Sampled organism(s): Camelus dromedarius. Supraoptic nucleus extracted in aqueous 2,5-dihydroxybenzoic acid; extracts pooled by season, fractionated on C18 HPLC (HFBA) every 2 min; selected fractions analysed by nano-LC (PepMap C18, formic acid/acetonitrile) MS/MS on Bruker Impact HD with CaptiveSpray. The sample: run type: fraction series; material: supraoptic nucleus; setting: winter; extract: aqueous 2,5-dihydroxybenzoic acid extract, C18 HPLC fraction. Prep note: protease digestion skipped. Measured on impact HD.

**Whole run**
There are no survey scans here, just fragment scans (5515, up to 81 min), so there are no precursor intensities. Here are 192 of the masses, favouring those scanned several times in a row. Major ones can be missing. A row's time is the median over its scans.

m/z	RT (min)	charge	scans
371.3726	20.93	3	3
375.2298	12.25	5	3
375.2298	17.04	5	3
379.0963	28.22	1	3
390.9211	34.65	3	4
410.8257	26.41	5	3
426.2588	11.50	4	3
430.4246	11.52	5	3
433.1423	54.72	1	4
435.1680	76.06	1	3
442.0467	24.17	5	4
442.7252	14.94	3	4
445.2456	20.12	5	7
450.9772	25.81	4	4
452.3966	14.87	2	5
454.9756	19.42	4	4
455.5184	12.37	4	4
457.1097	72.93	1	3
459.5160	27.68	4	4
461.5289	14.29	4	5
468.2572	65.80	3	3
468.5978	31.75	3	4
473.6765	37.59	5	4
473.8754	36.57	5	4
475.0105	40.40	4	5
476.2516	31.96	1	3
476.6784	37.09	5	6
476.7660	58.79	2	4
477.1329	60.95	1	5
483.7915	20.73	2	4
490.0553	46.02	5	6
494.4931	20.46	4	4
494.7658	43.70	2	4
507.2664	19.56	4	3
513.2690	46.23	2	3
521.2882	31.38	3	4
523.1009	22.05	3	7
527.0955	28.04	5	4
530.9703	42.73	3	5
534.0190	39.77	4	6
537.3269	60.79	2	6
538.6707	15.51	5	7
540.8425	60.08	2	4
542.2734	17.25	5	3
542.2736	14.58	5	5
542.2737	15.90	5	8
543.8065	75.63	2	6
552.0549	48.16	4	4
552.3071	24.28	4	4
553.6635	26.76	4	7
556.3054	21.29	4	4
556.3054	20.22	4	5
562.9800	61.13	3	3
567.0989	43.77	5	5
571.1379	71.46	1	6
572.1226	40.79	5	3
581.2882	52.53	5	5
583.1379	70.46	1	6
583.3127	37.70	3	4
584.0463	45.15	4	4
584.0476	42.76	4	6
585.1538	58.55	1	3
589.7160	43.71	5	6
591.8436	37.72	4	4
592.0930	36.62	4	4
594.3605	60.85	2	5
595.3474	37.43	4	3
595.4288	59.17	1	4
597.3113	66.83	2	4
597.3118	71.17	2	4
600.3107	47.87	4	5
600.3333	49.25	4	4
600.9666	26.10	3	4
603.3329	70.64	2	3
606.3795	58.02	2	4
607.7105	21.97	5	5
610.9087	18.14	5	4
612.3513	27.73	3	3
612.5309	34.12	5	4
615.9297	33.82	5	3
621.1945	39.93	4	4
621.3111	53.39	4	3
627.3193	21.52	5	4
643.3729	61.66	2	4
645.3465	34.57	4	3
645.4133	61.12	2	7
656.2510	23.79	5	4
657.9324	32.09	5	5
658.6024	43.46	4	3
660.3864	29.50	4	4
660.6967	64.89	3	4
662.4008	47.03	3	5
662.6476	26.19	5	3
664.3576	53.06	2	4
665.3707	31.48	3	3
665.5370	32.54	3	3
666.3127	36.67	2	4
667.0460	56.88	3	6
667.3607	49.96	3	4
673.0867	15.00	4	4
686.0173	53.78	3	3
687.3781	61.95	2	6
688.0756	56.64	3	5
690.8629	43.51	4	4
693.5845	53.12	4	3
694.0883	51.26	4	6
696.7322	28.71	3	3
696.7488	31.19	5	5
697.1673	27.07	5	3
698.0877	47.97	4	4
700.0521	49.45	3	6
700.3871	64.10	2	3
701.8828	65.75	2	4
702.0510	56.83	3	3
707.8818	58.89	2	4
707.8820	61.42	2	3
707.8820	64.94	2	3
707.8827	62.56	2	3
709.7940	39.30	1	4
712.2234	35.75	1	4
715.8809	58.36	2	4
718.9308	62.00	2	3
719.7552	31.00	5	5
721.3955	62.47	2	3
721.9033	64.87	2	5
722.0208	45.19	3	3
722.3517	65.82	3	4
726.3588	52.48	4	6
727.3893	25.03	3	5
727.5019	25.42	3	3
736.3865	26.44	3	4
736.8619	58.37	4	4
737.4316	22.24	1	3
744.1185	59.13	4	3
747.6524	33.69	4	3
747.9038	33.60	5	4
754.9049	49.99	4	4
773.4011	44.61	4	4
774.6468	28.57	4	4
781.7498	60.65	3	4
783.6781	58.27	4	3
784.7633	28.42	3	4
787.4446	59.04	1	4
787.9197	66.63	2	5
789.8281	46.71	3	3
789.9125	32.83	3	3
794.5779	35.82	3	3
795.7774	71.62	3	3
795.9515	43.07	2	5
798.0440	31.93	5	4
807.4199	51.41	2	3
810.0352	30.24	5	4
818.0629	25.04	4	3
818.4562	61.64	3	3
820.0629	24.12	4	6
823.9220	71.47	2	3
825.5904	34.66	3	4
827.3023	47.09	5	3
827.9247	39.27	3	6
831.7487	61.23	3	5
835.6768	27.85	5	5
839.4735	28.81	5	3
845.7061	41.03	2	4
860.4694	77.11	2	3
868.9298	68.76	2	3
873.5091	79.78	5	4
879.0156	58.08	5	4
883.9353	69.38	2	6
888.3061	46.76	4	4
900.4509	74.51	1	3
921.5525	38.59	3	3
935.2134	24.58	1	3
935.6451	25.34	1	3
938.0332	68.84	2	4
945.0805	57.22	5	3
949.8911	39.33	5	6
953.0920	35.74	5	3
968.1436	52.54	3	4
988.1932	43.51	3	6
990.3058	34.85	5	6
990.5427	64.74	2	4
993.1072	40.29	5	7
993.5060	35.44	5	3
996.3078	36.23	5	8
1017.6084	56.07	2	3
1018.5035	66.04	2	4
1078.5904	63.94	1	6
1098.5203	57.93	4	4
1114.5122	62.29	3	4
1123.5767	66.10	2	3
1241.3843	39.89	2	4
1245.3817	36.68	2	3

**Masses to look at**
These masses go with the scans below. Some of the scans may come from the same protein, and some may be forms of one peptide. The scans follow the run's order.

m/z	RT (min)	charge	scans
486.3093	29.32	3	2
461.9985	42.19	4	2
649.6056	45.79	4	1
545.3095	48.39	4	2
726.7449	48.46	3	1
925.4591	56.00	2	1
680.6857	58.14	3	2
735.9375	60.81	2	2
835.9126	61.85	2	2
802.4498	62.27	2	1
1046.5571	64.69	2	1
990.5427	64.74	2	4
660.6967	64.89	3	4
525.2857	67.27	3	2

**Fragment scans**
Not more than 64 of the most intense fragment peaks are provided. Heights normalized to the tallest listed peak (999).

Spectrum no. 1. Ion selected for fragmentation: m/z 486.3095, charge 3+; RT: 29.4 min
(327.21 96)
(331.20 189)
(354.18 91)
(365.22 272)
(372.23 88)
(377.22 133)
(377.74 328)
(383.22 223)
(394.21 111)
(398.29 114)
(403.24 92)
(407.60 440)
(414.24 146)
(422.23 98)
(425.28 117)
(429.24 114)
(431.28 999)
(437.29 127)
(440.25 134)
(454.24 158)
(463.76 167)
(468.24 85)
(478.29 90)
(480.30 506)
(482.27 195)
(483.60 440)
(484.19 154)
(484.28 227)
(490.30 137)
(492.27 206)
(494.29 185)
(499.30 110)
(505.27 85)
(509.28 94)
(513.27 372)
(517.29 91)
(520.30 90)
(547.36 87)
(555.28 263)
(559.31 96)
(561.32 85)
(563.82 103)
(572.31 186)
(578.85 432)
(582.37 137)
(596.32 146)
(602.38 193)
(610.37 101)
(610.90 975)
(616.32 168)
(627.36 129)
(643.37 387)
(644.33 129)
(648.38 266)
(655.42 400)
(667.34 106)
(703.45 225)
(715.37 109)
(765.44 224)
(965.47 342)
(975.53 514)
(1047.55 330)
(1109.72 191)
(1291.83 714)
Possible sequences:
#1 VARLSARPKLKAF | 0.99
Labelled peaks:
* 327.21 = b3
* 365.22 = y3
* 377.74 = b7²⁺
* 480.30 = precursor-H2O³⁺
* 490.30 = b9²⁺
* 602.38 = b11-NH3²⁺
* 610.90 = b11²⁺
* 703.45 = y6
* 1291.83 = b12

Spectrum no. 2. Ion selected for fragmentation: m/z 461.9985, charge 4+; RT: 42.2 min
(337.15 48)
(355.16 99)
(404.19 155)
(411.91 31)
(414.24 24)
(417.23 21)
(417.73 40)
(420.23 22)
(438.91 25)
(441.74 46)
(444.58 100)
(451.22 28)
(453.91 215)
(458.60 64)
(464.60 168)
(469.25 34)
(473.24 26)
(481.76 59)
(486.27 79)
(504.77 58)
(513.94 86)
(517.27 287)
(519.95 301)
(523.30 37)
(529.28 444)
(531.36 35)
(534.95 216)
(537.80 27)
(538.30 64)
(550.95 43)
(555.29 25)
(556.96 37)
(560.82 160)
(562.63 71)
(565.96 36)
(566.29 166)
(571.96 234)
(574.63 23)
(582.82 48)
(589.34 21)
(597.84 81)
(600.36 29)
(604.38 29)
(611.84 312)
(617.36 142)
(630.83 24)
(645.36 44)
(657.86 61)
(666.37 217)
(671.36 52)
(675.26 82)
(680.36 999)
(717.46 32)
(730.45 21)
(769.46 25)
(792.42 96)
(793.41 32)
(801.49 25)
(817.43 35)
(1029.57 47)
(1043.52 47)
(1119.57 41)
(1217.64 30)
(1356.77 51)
Possible sequences:
#1 VRTGTYRQLFHPEQL | 0.99
Labelled peaks:
* 337.15 = PEQ-H2O internal
* 355.16 = PEQ internal
* 414.24 = b4
* 417.73 = b7²⁺
* 453.91 = b11³⁺
* 473.24 = b8-NH3²⁺
* 481.76 = b8²⁺
* 486.27 = b12³⁺
* 529.28 = b13³⁺
* 538.30 = b9²⁺
* 571.96 = b14³⁺
* 611.84 = b10²⁺
* 671.36 = b11-H2O²⁺
* 680.36 = b11²⁺
* 793.41 = b13²⁺
* 817.43 = b7-NH3

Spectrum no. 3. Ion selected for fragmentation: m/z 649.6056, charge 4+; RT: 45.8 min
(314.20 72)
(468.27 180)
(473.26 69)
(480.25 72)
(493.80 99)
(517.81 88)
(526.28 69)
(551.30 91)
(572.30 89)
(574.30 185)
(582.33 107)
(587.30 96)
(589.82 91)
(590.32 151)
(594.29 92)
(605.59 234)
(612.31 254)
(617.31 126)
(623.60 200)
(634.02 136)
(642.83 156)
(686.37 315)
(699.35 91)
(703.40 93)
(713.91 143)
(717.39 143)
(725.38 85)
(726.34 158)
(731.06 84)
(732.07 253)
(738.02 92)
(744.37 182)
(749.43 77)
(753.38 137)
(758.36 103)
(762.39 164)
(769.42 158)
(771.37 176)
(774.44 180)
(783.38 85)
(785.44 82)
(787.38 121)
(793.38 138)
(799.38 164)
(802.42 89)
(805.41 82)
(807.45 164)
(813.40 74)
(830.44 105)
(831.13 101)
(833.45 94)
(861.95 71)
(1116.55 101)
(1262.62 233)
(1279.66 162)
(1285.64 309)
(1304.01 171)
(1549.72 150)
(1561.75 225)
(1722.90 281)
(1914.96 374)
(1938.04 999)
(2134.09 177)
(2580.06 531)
Possible sequences:
#1 PPQRTAGVKVETTEDLVAKLRETG | 0.90
Labelled peaks:
* 468.27 = b9²⁺
* 493.80 = y9²⁺
* 517.81 = b10²⁺
* 582.33 = b11²⁺
* 686.37 = y6-NH3
* 703.40 = y6
* 774.44 = y7
* 805.41 = b15²⁺
* 807.45 = b8
* 833.45 = y23³⁺
* 861.95 = b16²⁺
* 1722.90 = b16

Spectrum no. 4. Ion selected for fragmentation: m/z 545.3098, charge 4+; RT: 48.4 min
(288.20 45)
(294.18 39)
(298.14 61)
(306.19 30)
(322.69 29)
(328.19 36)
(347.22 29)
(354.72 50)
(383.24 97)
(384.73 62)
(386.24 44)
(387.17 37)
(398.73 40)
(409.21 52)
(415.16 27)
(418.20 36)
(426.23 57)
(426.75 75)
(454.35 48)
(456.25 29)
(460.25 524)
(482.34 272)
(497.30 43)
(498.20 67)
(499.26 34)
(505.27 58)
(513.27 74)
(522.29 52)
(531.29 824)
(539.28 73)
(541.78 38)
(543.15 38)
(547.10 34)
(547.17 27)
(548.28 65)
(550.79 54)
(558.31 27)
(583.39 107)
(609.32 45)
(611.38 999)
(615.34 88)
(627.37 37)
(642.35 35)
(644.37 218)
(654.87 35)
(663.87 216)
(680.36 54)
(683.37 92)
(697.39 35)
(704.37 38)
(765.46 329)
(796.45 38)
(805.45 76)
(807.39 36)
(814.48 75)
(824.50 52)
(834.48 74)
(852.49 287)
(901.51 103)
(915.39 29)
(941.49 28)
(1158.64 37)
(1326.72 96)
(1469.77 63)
Possible sequences:
#1 IRLVEPGSPAEKSGLLAGDRL | 0.99
Labelled peaks:
* 288.20 = y2
* 298.14 = PAE internal
* 306.19 = b5²⁺
* 322.69 = y6²⁺
* 354.72 = b6²⁺
* 386.24 = KSGL internal
* 426.23 = PAEK internal
* 426.75 = b8²⁺
* 454.35 = a4
* 460.25 = y4
* 482.34 = b4
* 513.27 = PAEKS internal
* 531.29 = y5
* 583.39 = a5
* 611.38 = b5
* 615.34 = y12²⁺
* 644.37 = y6
* 663.87 = y13²⁺
* 765.46 = b7
* 814.48 = y8
* 824.50 = a8
* 834.48 = b8-H2O
* 852.49 = b8
* 901.51 = y9
* 1158.64 = y11
* 1326.72 = y13

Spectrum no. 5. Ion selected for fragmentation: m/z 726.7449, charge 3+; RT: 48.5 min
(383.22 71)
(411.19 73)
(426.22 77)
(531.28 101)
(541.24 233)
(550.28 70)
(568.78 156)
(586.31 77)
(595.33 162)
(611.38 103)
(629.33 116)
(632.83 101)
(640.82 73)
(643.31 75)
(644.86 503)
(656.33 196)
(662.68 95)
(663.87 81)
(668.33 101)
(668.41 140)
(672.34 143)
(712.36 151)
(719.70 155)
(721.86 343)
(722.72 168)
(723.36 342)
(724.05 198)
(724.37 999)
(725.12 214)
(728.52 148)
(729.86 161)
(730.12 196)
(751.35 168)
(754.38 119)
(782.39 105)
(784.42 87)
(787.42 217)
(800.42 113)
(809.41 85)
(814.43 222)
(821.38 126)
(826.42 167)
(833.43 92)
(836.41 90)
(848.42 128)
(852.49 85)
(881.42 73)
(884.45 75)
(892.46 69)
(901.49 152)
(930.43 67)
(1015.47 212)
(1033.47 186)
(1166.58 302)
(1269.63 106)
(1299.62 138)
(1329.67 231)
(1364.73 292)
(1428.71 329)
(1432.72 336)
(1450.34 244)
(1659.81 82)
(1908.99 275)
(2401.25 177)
Same neutral mass as scan 4, in a different charge state and at about the same time. Recurring here: that scan's b5, b8, y5, y9 and y13²⁺.
Possible sequences:
#1 IRLVEPGSPAEKSGLLAGDRL | 0.90
Labelled peaks:
* 531.28 = y5
* 611.38 = b5
* 663.87 = y13²⁺
* 784.42 = y16²⁺
* 852.49 = b8
* 901.49 = y9
* 1364.73 = b13
* 1908.99 = y19

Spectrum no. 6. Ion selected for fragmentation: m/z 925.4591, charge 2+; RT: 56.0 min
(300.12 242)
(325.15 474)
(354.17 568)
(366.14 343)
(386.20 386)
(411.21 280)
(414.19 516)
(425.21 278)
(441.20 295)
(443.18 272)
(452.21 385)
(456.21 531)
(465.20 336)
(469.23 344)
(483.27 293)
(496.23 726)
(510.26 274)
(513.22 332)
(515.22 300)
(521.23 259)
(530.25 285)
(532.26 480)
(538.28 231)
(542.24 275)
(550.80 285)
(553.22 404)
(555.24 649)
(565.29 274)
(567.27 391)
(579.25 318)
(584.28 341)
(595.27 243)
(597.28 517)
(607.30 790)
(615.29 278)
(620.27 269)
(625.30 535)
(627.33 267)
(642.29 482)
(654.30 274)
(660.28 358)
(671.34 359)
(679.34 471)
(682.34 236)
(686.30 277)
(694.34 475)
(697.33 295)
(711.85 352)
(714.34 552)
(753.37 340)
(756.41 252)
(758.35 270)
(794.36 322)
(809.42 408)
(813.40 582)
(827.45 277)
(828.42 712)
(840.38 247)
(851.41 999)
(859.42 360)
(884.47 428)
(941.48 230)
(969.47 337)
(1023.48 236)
Possible sequences:
#1 FQLTHSLGGGTGSGM(ox)GTLL | 0.90
Labelled peaks:
* 627.33 = b5
* 697.33 = b6-NH3
* 794.36 = b17-H2O²⁺
* 827.45 = b7
* 884.47 = b8
* 941.48 = b9
* 1023.48 = y12

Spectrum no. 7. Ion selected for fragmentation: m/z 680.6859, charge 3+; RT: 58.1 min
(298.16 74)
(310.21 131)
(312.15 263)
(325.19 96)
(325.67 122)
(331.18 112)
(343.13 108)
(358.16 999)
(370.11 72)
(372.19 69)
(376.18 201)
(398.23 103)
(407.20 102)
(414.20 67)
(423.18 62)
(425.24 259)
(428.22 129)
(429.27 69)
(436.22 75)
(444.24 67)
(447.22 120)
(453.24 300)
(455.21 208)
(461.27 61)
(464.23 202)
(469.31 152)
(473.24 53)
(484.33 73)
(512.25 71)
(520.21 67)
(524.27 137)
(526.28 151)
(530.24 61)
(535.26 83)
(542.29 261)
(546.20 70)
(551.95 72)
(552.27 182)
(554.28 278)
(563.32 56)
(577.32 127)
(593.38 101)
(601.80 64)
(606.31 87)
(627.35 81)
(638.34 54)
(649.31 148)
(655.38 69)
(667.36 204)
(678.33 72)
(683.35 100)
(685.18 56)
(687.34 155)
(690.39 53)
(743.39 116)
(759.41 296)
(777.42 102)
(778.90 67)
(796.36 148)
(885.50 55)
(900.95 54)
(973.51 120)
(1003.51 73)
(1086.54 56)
Possible sequences:
#1 IEDPVISLSGDHSIIGRTM | 0.99
Labelled peaks:
* 310.21 = PVI internal
* 312.15 = DPV internal
* 358.16 = b3
* 407.20 = y3
* 425.24 = DPVI internal
* 455.21 = b4
* 464.23 = y4
* 526.28 = a5
* 535.26 = y10-NH3²⁺
* 554.28 = b5
* 577.32 = y5
* 667.36 = b6
* 678.33 = y13-H2O²⁺
* 687.34 = y13²⁺
* 690.39 = y6
* 759.41 = y7-H2O
* 777.42 = y7
* 1086.54 = y10

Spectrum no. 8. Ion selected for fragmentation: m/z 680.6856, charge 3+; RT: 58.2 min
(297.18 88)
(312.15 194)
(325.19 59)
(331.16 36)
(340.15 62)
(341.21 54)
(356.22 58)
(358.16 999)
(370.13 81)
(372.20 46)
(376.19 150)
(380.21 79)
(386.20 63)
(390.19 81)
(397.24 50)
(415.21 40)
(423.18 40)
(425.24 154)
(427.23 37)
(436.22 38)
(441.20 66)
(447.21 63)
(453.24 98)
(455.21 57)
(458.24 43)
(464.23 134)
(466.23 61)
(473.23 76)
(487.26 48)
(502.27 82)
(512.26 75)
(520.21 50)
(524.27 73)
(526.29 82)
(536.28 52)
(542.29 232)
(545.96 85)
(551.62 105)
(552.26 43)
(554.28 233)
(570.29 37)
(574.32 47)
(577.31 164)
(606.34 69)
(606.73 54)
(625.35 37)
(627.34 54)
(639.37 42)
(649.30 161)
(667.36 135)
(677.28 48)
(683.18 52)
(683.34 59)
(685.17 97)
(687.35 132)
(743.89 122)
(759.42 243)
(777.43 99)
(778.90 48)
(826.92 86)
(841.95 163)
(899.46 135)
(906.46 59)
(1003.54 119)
The same precursor as scan 7 and at about the same time. The peaks in common include scan 7's b3, b4, b5, b6, y4, y5, y7 and y13²⁺.
Possible sequences:
#1 IEDPVISLSGDHSIIGRTM | 0.90
Labelled peaks:
* 312.15 = DPV internal
* 340.15 = b3-H2O
* 358.16 = b3
* 380.21 = y7-H2O²⁺
* 425.24 = DPVI internal
* 441.20 = EDPV internal
* 455.21 = b4
* 464.23 = y4
* 554.28 = b5
* 577.31 = y5
* 639.37 = a6
* 667.36 = b6
* 687.35 = y13²⁺
* 743.89 = y14²⁺
* 759.42 = y7-H2O
* 777.43 = y7
* 841.95 = y16²⁺
* 899.46 = y17²⁺

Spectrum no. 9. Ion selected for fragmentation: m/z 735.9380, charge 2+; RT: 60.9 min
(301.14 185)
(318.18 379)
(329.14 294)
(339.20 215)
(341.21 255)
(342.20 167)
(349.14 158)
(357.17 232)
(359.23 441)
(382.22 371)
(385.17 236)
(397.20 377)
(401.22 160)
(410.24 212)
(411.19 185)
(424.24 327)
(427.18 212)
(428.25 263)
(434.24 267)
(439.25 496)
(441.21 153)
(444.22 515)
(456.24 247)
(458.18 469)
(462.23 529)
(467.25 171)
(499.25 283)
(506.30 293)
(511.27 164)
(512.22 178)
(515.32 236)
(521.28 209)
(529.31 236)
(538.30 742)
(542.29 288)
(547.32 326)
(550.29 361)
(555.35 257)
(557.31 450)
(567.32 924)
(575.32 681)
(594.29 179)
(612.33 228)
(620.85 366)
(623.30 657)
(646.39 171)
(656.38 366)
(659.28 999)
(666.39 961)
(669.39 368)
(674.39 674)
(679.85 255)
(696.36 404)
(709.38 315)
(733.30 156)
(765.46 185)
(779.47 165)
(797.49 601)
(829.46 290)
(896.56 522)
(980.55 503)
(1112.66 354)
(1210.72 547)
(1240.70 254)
Possible sequences:
#1 FLGGSIVKGGPVQVL | 0.99
Labelled peaks:
* 318.18 = b3
* 342.20 = y3-NH3
* 359.23 = y3
* 434.24 = a5
* 444.22 = b5-H2O
* 462.23 = b5
* 547.32 = a6
* 555.35 = y5
* 557.31 = b6-H2O
* 575.32 = b6
* 620.85 = b13²⁺
* 646.39 = a7
* 656.38 = b7-H2O
* 669.39 = y7
* 674.39 = b7
* 797.49 = y8
* 896.56 = y9
* 1112.66 = b12
* 1210.72 = y13
* 1240.70 = b13

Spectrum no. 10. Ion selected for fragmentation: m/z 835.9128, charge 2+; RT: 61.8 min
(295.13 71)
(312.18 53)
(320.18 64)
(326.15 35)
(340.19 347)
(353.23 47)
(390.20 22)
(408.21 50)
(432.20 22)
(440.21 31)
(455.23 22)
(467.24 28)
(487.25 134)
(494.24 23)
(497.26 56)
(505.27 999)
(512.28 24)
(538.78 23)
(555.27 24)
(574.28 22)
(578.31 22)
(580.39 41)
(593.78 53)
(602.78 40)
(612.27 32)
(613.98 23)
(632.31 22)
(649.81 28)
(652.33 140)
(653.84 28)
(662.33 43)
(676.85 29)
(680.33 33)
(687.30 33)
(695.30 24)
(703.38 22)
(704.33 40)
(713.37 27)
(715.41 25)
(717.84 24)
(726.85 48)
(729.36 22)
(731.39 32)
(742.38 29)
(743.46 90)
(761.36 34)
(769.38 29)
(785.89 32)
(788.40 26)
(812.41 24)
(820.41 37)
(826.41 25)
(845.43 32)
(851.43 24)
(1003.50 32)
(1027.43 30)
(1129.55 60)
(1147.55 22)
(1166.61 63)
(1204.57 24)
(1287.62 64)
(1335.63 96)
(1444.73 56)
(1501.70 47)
Possible sequences:
#1 LVFHSFGGGTGSGFTSL | 0.99
Labelled peaks:
* 320.18 = y3
* 467.24 = y4
* 574.28 = b12²⁺
* 593.78 = b13-H2O²⁺
* 602.78 = b13²⁺
* 713.37 = b6-H2O
* 717.84 = b15-H2O²⁺
* 726.85 = b15²⁺
* 731.39 = b6
* 761.36 = b16-H2O²⁺
* 769.38 = y8
* 788.40 = b7
* 826.41 = y9
* 845.43 = b8
* 1003.50 = b10
* 1129.55 = b12-H2O
* 1147.55 = b12
* 1204.57 = b13

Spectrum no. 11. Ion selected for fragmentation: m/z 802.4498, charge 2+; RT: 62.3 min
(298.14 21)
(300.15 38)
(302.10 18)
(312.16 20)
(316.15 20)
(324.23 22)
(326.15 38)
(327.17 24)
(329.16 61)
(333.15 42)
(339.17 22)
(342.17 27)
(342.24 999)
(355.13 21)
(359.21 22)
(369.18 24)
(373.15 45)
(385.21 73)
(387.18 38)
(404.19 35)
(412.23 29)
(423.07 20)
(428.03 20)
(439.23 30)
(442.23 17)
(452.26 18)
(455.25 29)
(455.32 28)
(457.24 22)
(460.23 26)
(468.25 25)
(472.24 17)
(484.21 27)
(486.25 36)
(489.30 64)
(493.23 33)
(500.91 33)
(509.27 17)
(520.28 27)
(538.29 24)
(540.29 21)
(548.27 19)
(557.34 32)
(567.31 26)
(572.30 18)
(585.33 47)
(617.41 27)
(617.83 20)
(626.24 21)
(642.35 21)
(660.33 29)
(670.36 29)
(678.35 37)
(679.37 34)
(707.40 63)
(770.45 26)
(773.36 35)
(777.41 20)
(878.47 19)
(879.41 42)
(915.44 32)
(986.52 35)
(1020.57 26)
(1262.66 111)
Possible sequences:
#1 VVGETVGKTDYIPLL | 0.99
Labelled peaks:
* 324.23 = y3-H2O
* 342.24 = y3
* 385.21 = b4
* 455.32 = y4
* 468.25 = b5-H2O
* 486.25 = b5
* 493.23 = TDYI internal
* 567.31 = b6-H2O
* 585.33 = b6
* 642.35 = b7
* 770.45 = b8
* 986.52 = b10
* 1262.66 = b12

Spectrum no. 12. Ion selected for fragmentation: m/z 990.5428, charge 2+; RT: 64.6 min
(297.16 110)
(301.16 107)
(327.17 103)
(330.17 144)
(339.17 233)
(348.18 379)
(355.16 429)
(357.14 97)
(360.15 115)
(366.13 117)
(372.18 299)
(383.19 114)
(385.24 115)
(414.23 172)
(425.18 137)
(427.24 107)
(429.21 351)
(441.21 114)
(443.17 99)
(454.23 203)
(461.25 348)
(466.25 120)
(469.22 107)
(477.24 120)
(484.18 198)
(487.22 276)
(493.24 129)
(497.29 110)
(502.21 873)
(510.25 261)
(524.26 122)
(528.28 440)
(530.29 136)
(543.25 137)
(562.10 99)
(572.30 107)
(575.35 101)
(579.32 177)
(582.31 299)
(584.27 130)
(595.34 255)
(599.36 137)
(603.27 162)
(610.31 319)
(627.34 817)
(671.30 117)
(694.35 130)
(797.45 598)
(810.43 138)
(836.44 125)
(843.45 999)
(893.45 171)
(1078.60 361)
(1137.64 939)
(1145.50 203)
Possible sequences:
#1 VVNTNVPRASVPDGLLSEL | 0.90
Labelled peaks:
* 330.17 = y3-H2O
* 348.18 = y3
* 383.19 = PDGL internal
* 429.21 = VNTN internal
* 461.25 = y4
* 528.28 = b5
* 610.31 = b6-NH3
* 627.34 = b6
* 843.45 = y8
* 1137.64 = b11

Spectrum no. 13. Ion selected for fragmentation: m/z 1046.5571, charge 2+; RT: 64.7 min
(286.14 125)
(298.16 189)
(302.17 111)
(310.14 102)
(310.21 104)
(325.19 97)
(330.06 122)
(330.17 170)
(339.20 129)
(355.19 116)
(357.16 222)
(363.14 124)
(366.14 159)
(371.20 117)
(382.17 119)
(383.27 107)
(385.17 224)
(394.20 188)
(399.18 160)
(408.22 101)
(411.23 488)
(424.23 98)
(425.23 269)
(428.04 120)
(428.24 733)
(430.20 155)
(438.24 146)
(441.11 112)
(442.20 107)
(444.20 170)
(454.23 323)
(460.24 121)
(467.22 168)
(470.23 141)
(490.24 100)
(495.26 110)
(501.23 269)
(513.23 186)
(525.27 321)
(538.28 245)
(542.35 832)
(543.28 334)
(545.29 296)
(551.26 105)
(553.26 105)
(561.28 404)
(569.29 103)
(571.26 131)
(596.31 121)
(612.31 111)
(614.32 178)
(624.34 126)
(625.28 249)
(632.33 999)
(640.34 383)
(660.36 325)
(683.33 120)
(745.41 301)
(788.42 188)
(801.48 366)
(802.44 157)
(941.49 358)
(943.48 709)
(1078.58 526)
Possible sequences:
#1 STISTAVQSTGKSVISGGLDAL | 0.90
Labelled peaks:
* 286.14 = GLD internal
* 302.17 = b3
* 371.20 = b4-H2O
* 490.24 = b5
* 543.28 = b6-H2O
* 545.29 = y6
* 561.28 = b6
* 614.32 = y7-H2O
* 632.33 = y7
* 660.36 = b7
* 745.41 = y8
* 788.42 = b8

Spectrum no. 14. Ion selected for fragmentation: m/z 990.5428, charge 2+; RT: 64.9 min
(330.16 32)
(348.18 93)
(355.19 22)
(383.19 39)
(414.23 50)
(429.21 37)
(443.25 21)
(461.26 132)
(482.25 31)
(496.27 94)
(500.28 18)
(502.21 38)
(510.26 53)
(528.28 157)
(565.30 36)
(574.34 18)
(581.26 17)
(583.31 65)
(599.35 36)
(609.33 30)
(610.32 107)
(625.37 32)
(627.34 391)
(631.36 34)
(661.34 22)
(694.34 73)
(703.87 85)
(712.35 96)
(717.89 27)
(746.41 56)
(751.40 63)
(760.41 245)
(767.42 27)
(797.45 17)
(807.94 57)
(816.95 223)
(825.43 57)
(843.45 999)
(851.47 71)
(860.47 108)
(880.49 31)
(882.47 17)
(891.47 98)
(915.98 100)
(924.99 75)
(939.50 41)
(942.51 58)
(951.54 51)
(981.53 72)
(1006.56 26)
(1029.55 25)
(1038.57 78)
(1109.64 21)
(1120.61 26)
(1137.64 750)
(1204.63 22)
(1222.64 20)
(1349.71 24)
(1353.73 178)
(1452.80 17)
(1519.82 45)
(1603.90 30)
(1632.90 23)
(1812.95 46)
Same precursor as scan 12 and at about the same time. The peaks in common include scan 12's b5, b6, b11, y3, y4 and y8.
Possible sequences:
#1 VVNTNVPRASVPDGLLSEL | 0.99
Labelled peaks:
* 348.18 = y3
* 383.19 = PDGL internal
* 414.23 = b4
* 429.21 = VNTN internal
* 443.25 = y4-H2O
* 461.26 = y4
* 496.27 = PDGLL internal
* 528.28 = b5
* 574.34 = y5
* 583.31 = PDGLLS internal
* 599.35 = a6
* 609.33 = b6-H2O
* 610.32 = b6-NH3
* 627.34 = b6
* 631.36 = y6
* 703.87 = b14²⁺
* 751.40 = b15-H2O²⁺
* 760.41 = b15²⁺
* 807.94 = b16-H2O²⁺
* 816.95 = b16²⁺
* 825.43 = y8-H2O
* 843.45 = y8
* 851.47 = b17-H2O²⁺
* 860.47 = b17²⁺
* 880.49 = b8
* 882.47 = y17-H2O²⁺
* 891.47 = y17²⁺
* 915.98 = b18-H2O²⁺
* 924.99 = b18²⁺
* 942.51 = y9
* 951.54 = b9
* 981.53 = precursor-H2O²⁺
* 1029.55 = y10
* 1038.57 = b10
* 1109.64 = a11
* 1120.61 = b11-NH3
* 1137.64 = b11
* 1349.71 = b13
* 1353.73 = y13
* 1452.80 = y14
* 1519.82 = b15
* 1632.90 = b16

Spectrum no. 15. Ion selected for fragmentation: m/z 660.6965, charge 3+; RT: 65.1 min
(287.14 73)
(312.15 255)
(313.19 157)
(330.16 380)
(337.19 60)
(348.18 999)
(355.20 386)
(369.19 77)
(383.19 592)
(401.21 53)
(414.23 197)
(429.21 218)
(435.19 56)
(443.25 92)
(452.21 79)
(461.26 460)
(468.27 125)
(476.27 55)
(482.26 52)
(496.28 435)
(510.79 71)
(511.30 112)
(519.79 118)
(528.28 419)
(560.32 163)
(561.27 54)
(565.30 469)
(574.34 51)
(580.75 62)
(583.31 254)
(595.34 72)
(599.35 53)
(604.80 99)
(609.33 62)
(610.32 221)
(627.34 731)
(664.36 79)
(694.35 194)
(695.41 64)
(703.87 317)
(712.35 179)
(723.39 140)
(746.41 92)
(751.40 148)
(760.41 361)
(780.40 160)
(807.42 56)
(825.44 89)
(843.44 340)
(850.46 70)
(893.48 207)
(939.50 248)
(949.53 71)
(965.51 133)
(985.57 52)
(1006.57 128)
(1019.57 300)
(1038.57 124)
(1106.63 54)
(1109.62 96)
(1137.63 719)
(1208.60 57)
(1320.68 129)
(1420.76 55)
The same neutral mass as scan 12, at another charge. Shared peaks include that scan's b5, b6, b11, y3, y4 and y8.
Possible sequences:
#1 VVNTNVPRASVPDGLLSEL | 0.99
Labelled peaks:
* 312.15 = VPD internal
* 313.19 = b3
* 330.16 = y3-H2O
* 348.18 = y3
* 355.20 = ASVP internal
* 383.19 = PDGL internal
* 414.23 = b4
* 429.21 = VNTN internal
* 443.25 = y4-H2O
* 461.26 = y4
* 476.27 = b9²⁺
* 496.28 = PDGLL internal
* 511.30 = PRASV internal
* 519.79 = b10²⁺
* 528.28 = b5
* 560.32 = b11-H2O²⁺
* 574.34 = y5
* 583.31 = PDGLLS internal
* 599.35 = a6
* 609.33 = b6-H2O
* 610.32 = b6-NH3
* 627.34 = b6
* 703.87 = b14²⁺
* 751.40 = b15-H2O²⁺
* 760.41 = b15²⁺
* 825.44 = y8-H2O
* 843.44 = y8
* 1038.57 = b10
* 1137.63 = b11

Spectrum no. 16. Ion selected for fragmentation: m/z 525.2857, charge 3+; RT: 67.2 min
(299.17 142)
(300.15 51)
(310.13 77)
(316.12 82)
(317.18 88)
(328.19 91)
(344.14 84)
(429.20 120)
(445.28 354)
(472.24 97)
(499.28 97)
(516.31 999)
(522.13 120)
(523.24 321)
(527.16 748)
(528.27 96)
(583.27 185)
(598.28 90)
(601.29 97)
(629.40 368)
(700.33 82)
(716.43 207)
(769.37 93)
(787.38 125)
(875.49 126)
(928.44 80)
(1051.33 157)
Possible sequences:
#1 ATLADEVSASLAKQGL | 0.99
Labelled peaks:
* 299.17 = y3-H2O
* 300.15 = y3-NH3
* 317.18 = y3
* 344.14 = DEV internal
* 429.20 = LADE internal
* 445.28 = y4
* 472.24 = b5
* 499.28 = y5-NH3
* 516.31 = y5
* 583.27 = b6-H2O
* 601.29 = b6
* 629.40 = y6
* 716.43 = y7
* 769.37 = b8-H2O
* 787.38 = b8

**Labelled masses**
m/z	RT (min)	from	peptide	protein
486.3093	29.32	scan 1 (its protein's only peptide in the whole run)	VARLSARPKLKAF	Glutathione S-transferase (A0A5N4BXT3) (rests on one peptide)
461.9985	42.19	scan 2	VRTGTYRQLFHPEQL	Tubulin alpha chain (A0A5N4DF99)
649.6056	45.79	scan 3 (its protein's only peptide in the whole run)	PPQRTAGVKVETTEDLVAKLRETG	Electron transfer flavoprotein subunit beta (A0A5N4DV44) (rests on one peptide)
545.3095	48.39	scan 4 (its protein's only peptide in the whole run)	IRLVEPGSPAEKSGLLAGDRL	Na(+)/H(+) exchange regulatory cofactor NHE-RF1 (A0A5N4D2Y2) (rests on one peptide)
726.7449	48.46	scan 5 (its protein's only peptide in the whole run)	IRLVEPGSPAEKSGLLAGDRL	Na(+)/H(+) exchange regulatory cofactor NHE-RF1 (A0A5N4D2Y2) (rests on one peptide)
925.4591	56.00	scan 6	FQLTHSLGGGTGSGM(ox)GTLL	Tubulin beta chain (A0A5N4CPD5)
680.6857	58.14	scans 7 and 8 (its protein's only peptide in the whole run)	IEDPVISLSGDHSIIGRTM	SOD1 (rests on one peptide)
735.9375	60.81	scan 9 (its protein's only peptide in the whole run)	FLGGSIVKGGPVQVL	Methanethiol oxidase (A0A5N4CMP5) (rests on one peptide)
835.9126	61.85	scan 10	LVFHSFGGGTGSGFTSL	Tubulin alpha chain (A0A5N4DF99)
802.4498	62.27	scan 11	VVGETVGKTDYIPLL	Microtubule-associated protein 4 (A0A5N4D0H6)
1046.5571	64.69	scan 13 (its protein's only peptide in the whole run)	STISTAVQSTGKSVISGGLDAL	Protein FAM114A2 (A0A5N4EC84) (rests on one peptide)
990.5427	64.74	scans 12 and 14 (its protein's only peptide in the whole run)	VVNTNVPRASVPDGLLSEL	Macrophage migration inhibitory factor (A0A5N4C8Q5) (rests on one peptide)
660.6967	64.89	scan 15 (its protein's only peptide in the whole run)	VVNTNVPRASVPDGLLSEL	Macrophage migration inhibitory factor (A0A5N4C8Q5) (rests on one peptide)
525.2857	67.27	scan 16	ATLADEVSASLAKQGL	Microtubule-associated protein (A0A5N4D0Z7)

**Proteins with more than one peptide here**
- Scans 2 and 10: 2 peptides of Tubulin alpha chain (Cadr_000016892, A0A5N4DF99). These scans cover residues 78-92 and 153-169 of its 305 residues.